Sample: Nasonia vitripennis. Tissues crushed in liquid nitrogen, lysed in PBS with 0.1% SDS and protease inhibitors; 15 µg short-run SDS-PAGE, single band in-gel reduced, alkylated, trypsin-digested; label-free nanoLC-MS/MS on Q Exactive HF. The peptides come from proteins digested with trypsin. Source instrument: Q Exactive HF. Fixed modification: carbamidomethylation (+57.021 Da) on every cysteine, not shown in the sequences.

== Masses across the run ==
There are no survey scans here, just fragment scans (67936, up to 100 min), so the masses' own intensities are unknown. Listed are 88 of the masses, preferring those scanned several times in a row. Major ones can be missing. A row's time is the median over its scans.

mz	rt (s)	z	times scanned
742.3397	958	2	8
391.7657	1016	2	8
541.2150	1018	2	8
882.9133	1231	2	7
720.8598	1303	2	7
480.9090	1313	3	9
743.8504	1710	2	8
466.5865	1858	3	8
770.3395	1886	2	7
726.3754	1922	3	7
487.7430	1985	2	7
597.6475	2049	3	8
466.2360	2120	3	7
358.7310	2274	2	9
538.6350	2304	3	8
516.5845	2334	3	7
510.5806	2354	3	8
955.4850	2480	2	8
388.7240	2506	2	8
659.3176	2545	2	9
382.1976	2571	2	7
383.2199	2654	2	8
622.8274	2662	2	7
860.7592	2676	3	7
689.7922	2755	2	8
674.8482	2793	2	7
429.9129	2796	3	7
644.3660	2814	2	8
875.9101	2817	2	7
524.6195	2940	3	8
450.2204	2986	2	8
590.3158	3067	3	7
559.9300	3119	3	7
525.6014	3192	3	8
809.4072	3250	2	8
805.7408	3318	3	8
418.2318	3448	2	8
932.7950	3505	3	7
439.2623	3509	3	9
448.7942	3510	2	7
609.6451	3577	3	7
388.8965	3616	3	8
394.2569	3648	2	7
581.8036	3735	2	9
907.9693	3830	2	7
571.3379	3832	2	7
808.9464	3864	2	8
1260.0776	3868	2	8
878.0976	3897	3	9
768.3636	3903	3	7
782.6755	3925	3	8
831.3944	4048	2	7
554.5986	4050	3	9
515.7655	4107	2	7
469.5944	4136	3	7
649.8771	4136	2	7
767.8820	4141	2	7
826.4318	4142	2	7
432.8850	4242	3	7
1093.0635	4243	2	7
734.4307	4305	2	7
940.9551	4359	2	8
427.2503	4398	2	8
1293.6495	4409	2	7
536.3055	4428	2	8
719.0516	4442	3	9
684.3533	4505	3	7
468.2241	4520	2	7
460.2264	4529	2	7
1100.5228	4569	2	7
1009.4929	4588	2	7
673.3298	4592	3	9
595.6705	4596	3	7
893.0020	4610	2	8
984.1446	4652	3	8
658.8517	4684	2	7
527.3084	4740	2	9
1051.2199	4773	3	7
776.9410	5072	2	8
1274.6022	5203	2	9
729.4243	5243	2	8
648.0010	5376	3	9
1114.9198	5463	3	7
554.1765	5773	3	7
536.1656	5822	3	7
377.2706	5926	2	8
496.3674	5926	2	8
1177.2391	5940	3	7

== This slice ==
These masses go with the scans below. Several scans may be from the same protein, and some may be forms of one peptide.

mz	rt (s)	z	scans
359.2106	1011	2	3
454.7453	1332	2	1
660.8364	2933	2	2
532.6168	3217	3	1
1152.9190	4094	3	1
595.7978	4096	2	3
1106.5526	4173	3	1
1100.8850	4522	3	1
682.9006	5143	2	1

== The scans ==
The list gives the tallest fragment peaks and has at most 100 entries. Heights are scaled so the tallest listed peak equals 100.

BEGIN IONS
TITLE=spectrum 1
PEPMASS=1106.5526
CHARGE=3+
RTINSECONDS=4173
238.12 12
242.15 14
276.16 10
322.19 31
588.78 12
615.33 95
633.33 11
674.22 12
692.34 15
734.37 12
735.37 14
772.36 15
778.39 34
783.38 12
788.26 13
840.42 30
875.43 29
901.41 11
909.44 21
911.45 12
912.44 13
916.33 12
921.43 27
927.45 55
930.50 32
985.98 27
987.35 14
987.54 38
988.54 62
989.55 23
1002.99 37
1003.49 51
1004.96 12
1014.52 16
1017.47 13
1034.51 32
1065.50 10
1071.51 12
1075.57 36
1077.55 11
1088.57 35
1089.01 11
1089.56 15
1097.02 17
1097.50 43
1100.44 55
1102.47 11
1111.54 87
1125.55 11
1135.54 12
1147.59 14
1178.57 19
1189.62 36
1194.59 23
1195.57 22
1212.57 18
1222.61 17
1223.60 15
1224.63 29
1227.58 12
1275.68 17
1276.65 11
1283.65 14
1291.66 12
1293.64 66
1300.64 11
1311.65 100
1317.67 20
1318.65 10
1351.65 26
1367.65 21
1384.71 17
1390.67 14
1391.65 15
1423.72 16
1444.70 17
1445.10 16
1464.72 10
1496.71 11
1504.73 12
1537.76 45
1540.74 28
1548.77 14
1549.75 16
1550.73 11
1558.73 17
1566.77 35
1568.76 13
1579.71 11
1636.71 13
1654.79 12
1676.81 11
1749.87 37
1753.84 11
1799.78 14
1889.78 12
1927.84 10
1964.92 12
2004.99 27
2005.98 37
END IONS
Assignments: 276.16: y2 +EK, 615.33: y5 +PEI, 778.39: y6 +Y, 988.54: y8 +PI, 1075.57: y9 +S, 1222.61: y10 +M[Oxidation], 1351.65: y11 +E, 1464.72: y12 +L, 783.38: y13^2+ +T, 1749.87: y15 +PS, 875.43: y15^2+, 2004.99: y18 +PSA, 1002.99: y18^2+, 840.42: b9, 927.45: b10 +S, 1125.55: b12 +PT, 1212.57: b13 +S, 1311.65: b14 +V, 1566.77: b17 +PSA, 909.44: b10-H2O, 1194.59: b13-H2O, 1293.64: b14-H2O, 1390.67: b15-H2O, 1548.77: b17-H2O, 1003.49: y18^2+ 13C, 2005.98: y18 13C
Proposed peptide: LHLSSSSGASPTSVPSAPSTLEM[Oxidation]SPIYPEIEK selected as M+2 (90%)
From: Innexin (inx, A0A7M7QPW6)

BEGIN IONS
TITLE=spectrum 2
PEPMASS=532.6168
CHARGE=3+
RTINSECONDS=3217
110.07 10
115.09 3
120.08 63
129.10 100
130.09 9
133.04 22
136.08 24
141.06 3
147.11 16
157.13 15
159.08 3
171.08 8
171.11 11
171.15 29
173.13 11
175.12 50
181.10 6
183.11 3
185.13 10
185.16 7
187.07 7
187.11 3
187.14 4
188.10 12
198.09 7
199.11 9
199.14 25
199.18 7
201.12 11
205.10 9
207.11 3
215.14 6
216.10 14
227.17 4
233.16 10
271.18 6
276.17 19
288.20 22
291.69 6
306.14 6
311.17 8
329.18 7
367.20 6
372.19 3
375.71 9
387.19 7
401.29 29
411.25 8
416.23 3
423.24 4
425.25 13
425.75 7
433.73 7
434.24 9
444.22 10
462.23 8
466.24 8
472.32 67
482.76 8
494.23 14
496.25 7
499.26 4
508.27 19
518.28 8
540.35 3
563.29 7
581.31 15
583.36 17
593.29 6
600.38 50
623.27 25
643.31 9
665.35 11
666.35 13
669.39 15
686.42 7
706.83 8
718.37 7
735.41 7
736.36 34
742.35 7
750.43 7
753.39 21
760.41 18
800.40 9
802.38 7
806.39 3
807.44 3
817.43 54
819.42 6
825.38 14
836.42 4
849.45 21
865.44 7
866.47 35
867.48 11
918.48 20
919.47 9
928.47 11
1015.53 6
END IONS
Assignments: 175.12: y1 +R, 288.20: y2 +I, 401.29: y3 +L, 472.32: y4 +A, 600.38: y5 +Q, 760.41: y6 +C, 817.43: y7 +G, 918.48: y8 +T, 1015.53: y9 +P, 508.27: y9^2+, 276.17: b2 +FK, 423.24: b3 +F, 581.31: b5 +GT, 836.42: b8 +PTG, 271.18: y2-NH3, 583.36: y5-NH3, 372.19: y6-NH3^2+, 800.40: y7-NH3, 499.26: y9-H2O^2+, 563.29: b5-H2O, 306.14: int. FGT, 434.24: int. KFGT, 120.08: F immonium, 133.04: C(cam) immonium
Proposed peptide: FKFGTPTGCQALIR (99%)
From: Innexin (inx, A0A7M7QPW6)

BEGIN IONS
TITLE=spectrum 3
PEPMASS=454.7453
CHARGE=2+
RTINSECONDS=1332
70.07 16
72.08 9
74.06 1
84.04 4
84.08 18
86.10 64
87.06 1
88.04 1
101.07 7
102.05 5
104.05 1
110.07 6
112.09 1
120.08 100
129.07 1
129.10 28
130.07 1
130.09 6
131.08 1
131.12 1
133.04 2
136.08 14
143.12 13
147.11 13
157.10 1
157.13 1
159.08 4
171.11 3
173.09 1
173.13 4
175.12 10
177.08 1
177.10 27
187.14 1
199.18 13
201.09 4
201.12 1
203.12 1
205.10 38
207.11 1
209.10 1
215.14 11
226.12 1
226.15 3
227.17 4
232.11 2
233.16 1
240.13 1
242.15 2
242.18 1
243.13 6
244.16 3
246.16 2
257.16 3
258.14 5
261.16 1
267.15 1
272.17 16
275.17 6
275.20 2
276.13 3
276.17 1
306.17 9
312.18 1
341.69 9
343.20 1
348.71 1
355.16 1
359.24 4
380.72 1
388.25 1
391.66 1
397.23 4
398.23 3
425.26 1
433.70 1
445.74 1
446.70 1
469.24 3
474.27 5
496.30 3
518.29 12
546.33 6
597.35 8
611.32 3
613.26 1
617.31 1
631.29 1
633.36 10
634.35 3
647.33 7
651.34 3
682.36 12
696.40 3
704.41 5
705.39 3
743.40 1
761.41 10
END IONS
Assignments: 147.11: y1 +K, 275.17: y2 +Q, 388.25: y3 +I, 546.33: y5 +GT, 633.36: y6 +S, 761.41: y8 +GA, 205.10: b2 +FG, 276.13: b3 +A, 129.10: y1-H2O, 130.09: y1-NH3, 257.16: y2-H2O, 258.14: y2-NH3, 743.40: y8-H2O, 177.10: a2, 445.74: precursor-H2O^2+, 129.07: int. GA, 131.08: int. AS-CO, 159.08: int. AS, 187.14: int. TI-CO, 215.14: int. TI, 242.15: int. IQ, 74.06: T immonium, 84.04: Q-NH3 immonium, 84.08: K-NH3 immonium, 86.10: L/I immonium, 101.07: Q immonium, 120.08: F immonium
Proposed peptide: FGASGTIQK (99%)
From: Innexin (inx, A0A7M7QPW6)

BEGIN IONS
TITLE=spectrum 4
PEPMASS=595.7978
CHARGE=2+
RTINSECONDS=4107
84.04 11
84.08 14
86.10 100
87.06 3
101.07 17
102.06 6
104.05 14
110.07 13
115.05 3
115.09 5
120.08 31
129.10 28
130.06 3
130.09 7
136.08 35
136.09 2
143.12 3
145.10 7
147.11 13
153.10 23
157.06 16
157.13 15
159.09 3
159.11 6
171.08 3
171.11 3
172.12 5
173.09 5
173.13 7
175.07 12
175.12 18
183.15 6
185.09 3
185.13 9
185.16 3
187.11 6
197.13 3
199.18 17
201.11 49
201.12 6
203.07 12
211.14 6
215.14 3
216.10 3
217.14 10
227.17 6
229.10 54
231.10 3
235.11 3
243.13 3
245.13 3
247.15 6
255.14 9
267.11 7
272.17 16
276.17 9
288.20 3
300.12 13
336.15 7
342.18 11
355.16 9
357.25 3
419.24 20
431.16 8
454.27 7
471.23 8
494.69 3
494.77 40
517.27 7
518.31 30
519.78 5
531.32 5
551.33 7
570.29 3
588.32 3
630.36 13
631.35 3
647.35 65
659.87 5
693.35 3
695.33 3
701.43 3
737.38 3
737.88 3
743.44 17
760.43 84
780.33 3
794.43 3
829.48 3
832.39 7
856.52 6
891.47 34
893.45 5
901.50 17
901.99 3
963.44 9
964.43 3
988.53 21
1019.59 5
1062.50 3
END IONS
Assignments: 175.12: y1 +R, 272.17: y2 +P, 419.24: y3 +F, 518.31: y4 +V, 647.35: y5 +E, 760.43: y6 +I, 891.47: y7 +M, 988.53: y8 +P, 494.77: y8^2+, 203.07: b2 +SD, 300.12: b3 +P, 431.16: b4 +M, 255.14: y2-NH3, 175.07: a2, 201.11: int. PM-CO, 215.14: int. IE-CO, 217.14: int. MI-CO, 229.10: int. PM, 243.13: int. IE, 245.13: int. MI, 342.18: int. PMI, 471.23: int. PMIE, 570.29: int. PMIEV, 84.04: E-H2O immonium, 86.10: L/I immonium, 102.06: E immonium, 104.05: M immonium, 120.08: F immonium
Proposed peptide: SDPMIEVFPR (99%)
From: Innexin (inx, A0A7M7QPW6)

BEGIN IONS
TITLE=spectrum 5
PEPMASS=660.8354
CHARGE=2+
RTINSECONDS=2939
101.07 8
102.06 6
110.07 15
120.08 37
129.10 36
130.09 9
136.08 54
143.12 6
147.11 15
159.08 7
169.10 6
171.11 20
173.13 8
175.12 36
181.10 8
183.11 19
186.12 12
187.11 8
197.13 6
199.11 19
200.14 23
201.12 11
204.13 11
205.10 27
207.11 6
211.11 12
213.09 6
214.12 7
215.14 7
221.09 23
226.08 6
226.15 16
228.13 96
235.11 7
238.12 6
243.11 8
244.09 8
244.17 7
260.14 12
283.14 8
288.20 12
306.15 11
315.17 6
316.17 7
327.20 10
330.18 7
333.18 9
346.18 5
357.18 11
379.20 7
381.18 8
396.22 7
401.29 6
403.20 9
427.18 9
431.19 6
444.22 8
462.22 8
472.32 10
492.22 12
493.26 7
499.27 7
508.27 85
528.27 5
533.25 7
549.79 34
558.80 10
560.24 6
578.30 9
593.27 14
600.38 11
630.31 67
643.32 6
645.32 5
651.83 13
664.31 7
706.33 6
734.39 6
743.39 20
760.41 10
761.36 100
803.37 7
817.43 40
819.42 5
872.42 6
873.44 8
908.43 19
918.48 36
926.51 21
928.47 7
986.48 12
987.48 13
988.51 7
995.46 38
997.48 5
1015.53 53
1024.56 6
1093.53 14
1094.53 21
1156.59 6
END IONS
Against scan 2, this peptide measures about 275.17 Da lighter. Shared peaks include that scan's y3, y4, y5, y6, y7, y8, y9 and y9^2+.
Assignments: 175.12: y1 +R, 288.20: y2 +I, 401.29: y3 +L, 472.32: y4 +A, 600.38: y5 +Q, 760.41: y6 +C, 817.43: y7 +G, 918.48: y8 +T, 1015.53: y9 +P, 508.27: y9^2+, 558.80: y10^2+ +T, 205.10: b2 +FG, 306.15: b3 +T, 403.20: b4 +P, 743.39: y6-NH3, 499.27: y9-H2O^2+, 549.79: y10-H2O^2+, 1156.59: y11-NH3, 578.30: y11-H2O^2+, 651.83: precursor-H2O^2+, 357.18: int. GTPT, 101.07: Q immonium, 120.08: F immonium
Proposed peptide: FGTPTGCQALIR (90%)
From: Innexin (inx, A0A7M7QPW6)
Probable co-eluting peptide: YGLNELPAEEGK/2 at m/z 660.33, with 147.11: y1, 204.13: y2, 221.09: b2, 333.18: y3, 462.22: y4, 630.31: y6, 986.48: y9, 987.48: b9

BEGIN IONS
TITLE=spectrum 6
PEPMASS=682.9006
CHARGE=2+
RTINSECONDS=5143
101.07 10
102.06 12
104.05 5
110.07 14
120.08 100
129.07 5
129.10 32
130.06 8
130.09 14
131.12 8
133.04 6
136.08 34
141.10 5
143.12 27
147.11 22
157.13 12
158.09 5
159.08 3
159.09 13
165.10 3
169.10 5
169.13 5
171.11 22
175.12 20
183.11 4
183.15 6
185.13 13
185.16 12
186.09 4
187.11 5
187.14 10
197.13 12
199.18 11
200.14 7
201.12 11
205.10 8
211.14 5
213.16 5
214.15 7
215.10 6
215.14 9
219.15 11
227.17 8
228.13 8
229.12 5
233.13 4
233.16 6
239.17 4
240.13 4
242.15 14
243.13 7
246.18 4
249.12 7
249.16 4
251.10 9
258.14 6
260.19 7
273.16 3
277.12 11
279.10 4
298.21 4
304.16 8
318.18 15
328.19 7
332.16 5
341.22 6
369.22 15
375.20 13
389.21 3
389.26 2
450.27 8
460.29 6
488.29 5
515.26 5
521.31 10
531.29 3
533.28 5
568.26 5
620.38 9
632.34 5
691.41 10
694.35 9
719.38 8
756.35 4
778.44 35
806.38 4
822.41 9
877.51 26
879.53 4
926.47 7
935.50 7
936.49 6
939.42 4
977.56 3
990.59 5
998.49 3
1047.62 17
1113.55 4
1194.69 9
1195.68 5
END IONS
Assignments: 147.11: y1 +K, 246.18: y2 +V, 450.27: y4 +GF, 521.31: y5 +A, 620.38: y6 +V, 691.41: y7 +A, 778.44: y8 +S, 877.51: y9 +V, 990.59: y10 +L, 1047.62: y11 +G, 1194.69: y12 +F, 171.11: b2 +AV, 318.18: b3 +F, 375.20: b4 +G, 488.29: b5 +L, 129.10: y1-H2O, 130.09: y1-NH3, 143.12: a2, 460.29: a5, 228.13: int. VAG, 240.13: int. VSA-H2O, 242.15: int. AVA, 258.14: int. VSA, 304.16: int. VFG, 120.08: F immonium
Proposed peptide: AVFGLVSAVAGFVK (99%)
From: Innexin (inx, A0A7M7QPW6)

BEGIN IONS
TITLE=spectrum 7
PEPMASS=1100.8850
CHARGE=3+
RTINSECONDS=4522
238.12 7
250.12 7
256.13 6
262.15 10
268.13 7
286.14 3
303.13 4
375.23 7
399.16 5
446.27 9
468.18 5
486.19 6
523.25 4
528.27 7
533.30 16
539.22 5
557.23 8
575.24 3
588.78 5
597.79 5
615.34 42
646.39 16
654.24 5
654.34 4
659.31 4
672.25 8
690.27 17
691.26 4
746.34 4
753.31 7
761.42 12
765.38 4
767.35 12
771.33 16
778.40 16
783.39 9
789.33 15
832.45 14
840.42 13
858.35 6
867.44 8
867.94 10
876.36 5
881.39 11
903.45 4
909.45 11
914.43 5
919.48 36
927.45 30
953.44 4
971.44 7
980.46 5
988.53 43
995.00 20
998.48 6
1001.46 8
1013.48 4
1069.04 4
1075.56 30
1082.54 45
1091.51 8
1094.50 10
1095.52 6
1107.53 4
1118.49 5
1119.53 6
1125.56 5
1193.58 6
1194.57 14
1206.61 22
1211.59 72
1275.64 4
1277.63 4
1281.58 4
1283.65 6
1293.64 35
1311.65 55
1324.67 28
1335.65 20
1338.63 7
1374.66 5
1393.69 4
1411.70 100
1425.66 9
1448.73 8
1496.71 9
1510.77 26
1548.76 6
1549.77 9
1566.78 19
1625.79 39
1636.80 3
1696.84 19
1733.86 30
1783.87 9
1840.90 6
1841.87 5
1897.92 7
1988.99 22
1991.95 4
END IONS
Assignments: 615.34: y5, 778.40: y6 +Y, 988.53: y8 +PI, 1075.56: y9 +S, 1206.61: y10 +M, 1335.65: y11 +E, 1448.73: y12 +L, 1549.77: y13 +T, 1636.80: y14 +S, 1733.86: y15 +P, 867.44: y15^2+, 1988.99: y18 +PSA, 995.00: y18^2+, 840.42: b9, 927.45: b10 +S, 1125.56: b12 +PT, 1311.65: b14 +SV, 1566.78: b17 +PSA, 659.31: y11-H2O^2+, 909.45: b10-H2O, 1107.53: b12-H2O, 1194.57: b13-H2O, 597.79: b13-H2O^2+, 1293.64: b14-H2O, 1548.76: b17-H2O, 1283.65: a14, 238.12: int. ASP-H2O, 256.13: int. ASP, 268.13: int. SPT-H2O, 286.14: int. SPT, 528.27: int. PSTLE, 867.94: y15^2+ 13C
Proposed peptide: LHLSSSSGASPTSVPSAPSTLEMSPIYPEIEK selected as M+1 (90%)
From: Innexin (inx, A0A7M7QPW6)

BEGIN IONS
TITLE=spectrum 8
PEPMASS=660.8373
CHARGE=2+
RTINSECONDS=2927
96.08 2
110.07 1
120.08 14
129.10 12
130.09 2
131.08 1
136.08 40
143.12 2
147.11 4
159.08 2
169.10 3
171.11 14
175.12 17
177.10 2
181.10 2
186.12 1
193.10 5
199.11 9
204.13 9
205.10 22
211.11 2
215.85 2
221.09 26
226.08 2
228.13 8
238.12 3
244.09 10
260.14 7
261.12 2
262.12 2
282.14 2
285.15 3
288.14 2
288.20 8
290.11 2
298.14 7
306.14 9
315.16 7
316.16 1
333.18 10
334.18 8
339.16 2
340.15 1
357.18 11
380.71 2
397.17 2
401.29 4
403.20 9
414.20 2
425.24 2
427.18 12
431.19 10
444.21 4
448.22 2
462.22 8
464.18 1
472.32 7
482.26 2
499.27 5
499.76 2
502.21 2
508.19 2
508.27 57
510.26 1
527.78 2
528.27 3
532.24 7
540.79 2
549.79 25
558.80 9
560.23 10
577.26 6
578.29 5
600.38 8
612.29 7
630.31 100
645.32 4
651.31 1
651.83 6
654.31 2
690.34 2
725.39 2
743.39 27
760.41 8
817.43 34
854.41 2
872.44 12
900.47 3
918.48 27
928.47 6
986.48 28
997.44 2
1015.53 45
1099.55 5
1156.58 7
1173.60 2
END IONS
Same precursor as scan 5 and at about the same time. Shared peaks include scan 5's y4, y5, y6, y7, y8, y9, y9^2+ and y10^2+.
Assignments: 175.12: y1 +R, 288.20: y2 +I, 401.29: y3 +L, 472.32: y4 +A, 600.38: y5 +Q, 760.41: y6 +C, 380.71: y6^2+, 817.43: y7 +G, 918.48: y8 +T, 1015.53: y9 +P, 508.27: y9^2+, 558.80: y10^2+ +T, 1173.60: y11 +G, 205.10: b2 +FG, 306.14: b3 +T, 403.20: b4 +P, 743.39: y6-NH3, 900.47: y8-H2O, 499.27: y9-H2O^2+, 499.76: y9-NH3^2+, 1099.55: y10-NH3, 549.79: y10-H2O^2+, 1156.58: y11-NH3, 578.29: y11-H2O^2+, 288.14: b3-H2O, 177.10: a2, 131.08: int. GT-CO, 159.08: int. GT, 171.11: int. TP-CO, 181.10: int. TP-H2O, 199.11: int. TP, 357.18: int. GTPT, 120.08: F immonium
Proposed peptide: FGTPTGCQALIR (99%)
From: Innexin (inx, A0A7M7QPW6)
Probable co-eluting peptide: YGLNELPAEEGK/2 at m/z 660.33, with 147.11: y1, 204.13: y2, 221.09: b2, 333.18: y3, 334.18: b3, 448.22: b4, 462.22: y4, 577.26: b5, 630.31: y6, 690.34: b6, 872.44: y8, 986.48: y9

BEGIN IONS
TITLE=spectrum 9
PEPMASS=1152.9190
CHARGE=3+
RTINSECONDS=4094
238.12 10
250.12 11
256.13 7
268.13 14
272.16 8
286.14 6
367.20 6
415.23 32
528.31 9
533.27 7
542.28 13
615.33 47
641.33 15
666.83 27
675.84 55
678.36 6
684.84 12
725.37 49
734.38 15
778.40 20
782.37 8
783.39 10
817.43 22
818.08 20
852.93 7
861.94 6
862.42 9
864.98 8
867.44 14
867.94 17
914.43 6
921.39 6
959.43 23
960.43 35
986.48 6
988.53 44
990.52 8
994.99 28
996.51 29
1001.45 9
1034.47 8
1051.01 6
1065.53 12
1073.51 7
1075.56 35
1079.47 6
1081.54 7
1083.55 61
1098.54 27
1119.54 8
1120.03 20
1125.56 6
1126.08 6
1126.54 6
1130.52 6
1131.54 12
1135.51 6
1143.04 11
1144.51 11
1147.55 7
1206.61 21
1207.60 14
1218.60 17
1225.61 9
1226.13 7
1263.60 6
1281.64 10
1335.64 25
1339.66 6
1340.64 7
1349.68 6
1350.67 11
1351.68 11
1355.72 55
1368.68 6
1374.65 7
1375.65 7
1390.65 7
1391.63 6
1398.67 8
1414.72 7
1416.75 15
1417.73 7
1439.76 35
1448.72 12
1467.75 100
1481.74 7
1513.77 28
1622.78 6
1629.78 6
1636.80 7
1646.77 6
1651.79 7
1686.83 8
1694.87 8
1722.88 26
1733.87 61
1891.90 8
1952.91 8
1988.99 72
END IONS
Assignments: 615.33: y5, 778.40: y6 +Y, 988.53: y8 +PI, 1075.56: y9 +S, 1206.61: y10 +M, 1335.64: y11 +E, 1448.72: y12 +L, 1636.80: y14 +ST, 1733.87: y15 +P, 867.44: y15^2+, 1891.90: y17 +SA, 1988.99: y18 +P, 994.99: y18^2+, 996.51: b10, 1083.55: b11 +S, 542.28: b11^2+, 1281.64: b13 +PT, 641.33: b13^2+, 1368.68: b14 +S, 684.84: b14^2+, 1467.75: b15 +V, 734.38: b15^2+, 1722.88: b18 +PSA, 861.94: b18^2+, 1125.56: b23^2+, 1339.66: b27^2+, 986.48: y18-NH3^2+, 1065.53: b11-H2O, 533.27: b11-H2O^2+, 1350.67: b14-H2O, 1351.68: b14-NH3, 675.84: b14-H2O^2+, 725.37: b15-H2O^2+, 817.43: b17-H2O^2+, 852.93: b18-H2O^2+, 1225.61: b25-H2O^2+, 1439.76: a15, 1694.87: a18, 238.12: int. ASP-H2O, 256.13: int. ASP, 268.13: int. SPT-H2O, 286.14: int. SPT, 867.94: y15^2+ 13C
Proposed peptide: RLHLSSSSGASPTSVPSAPSTLEMSPIYPEIEK selected as M+1 (90%)
From: Innexin (inx, A0A7M7QPW6)

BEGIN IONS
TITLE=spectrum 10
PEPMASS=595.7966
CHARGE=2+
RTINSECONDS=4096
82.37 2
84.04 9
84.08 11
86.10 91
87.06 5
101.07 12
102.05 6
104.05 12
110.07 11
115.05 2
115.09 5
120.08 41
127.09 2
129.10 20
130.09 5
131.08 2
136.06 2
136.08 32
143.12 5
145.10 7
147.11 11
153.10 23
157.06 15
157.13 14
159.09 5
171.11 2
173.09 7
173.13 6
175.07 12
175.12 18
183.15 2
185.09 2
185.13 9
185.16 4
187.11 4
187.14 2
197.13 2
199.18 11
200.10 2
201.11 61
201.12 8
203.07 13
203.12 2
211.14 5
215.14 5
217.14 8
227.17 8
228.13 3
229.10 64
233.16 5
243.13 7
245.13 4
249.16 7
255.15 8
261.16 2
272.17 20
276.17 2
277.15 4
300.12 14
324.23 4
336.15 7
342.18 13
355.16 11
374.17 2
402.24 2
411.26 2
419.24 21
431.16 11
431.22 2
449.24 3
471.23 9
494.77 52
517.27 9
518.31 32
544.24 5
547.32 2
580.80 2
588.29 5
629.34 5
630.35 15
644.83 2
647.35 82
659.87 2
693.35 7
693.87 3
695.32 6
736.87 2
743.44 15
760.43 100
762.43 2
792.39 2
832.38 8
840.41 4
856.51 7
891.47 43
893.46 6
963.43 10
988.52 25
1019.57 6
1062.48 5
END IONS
Same precursor as scan 4 and at about the same time. Shared peaks include that scan's y2, y3, y4, y5, y6, y7, y8 and y8^2+.
Assignments: 175.12: y1 +R, 272.17: y2 +P, 419.24: y3 +F, 518.31: y4 +V, 647.35: y5 +E, 760.43: y6 +I, 891.47: y7 +M, 988.52: y8 +P, 494.77: y8^2+, 203.07: b2 +SD, 300.12: b3 +P, 431.16: b4 +M, 544.24: b5 +I, 255.15: y2-NH3, 629.34: y5-H2O, 175.07: a2, 201.11: int. PM-CO, 215.14: int. IE-CO, 217.14: int. MI-CO, 229.10: int. PM, 243.13: int. IE, 245.13: int. MI, 342.18: int. PMI, 374.17: int. MIE, 471.23: int. PMIE, 84.04: E-H2O immonium, 86.10: L/I immonium, 102.05: E immonium, 104.05: M immonium, 120.08: F immonium
Proposed peptide: SDPMIEVFPR (99%)
From: Innexin (inx, A0A7M7QPW6)

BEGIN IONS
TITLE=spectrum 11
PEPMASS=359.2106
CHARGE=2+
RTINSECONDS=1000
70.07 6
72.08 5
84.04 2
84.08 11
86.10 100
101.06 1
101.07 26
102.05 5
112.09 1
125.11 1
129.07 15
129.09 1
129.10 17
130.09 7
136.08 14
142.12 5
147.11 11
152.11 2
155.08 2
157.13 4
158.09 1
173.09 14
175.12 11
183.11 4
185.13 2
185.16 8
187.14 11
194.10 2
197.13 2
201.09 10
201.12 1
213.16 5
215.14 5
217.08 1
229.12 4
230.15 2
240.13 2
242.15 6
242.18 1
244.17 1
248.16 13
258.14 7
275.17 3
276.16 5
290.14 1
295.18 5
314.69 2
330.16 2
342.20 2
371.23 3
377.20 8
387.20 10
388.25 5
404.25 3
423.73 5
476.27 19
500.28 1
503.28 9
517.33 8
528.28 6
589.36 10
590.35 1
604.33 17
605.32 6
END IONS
Assignments: 147.11: y1 +K, 248.16: y2 +T, 377.20: y3 +E, 476.27: y4 +V, 589.36: y5 +L, 295.18: y5^2+, 129.07: b2 +GA, 242.15: b3 +L, 129.10: y1-H2O, 130.09: y1-NH3, 230.15: y2-H2O, 101.07: a2, 157.13: int. AL-CO, 185.13: int. AL, 185.16: int. LV-CO, 201.12: int. VE-CO, 213.16: int. LV, 229.12: int. VE, 330.16: int. VET, 342.20: int. LVE, 72.08: V immonium, 84.04: E-H2O immonium, 84.08: K-NH3 immonium, 86.10: L/I immonium, 102.05: E immonium
Proposed peptide: GALVETK (75%)
From: Innexin (inx, A0A7M7QPW6), if the peptide is right

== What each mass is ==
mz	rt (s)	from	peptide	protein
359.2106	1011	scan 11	GALVETK (uncertain)	inx, if the peptide is right
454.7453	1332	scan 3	FGASGTIQK	inx
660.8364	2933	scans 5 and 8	FGTPTGCQALIR	inx
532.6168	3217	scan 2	FKFGTPTGCQALIR	inx
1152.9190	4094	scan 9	RLHLSSSSGASPTSVPSAPSTLEMSPIYPEIEK selected as M+1	inx
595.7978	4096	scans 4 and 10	SDPMIEVFPR	inx
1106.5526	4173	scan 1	LHLSSSSGASPTSVPSAPSTLEM[Oxidation]SPIYPEIEK selected as M+2	inx
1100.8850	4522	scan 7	LHLSSSSGASPTSVPSAPSTLEMSPIYPEIEK selected as M+1	inx
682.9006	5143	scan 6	AVFGLVSAVAGFVK	inx

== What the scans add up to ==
- Scans 1, 2, 3, 4, 5, 6, 7, 8, 9 and 10: 7 peptides of Innexin (inx, A0A7M7QPW6). These scans cover residues 2-15, 230-239, 248-256, 312-325 and 357-389 of its 396 residues. Scan 11 may belong here too.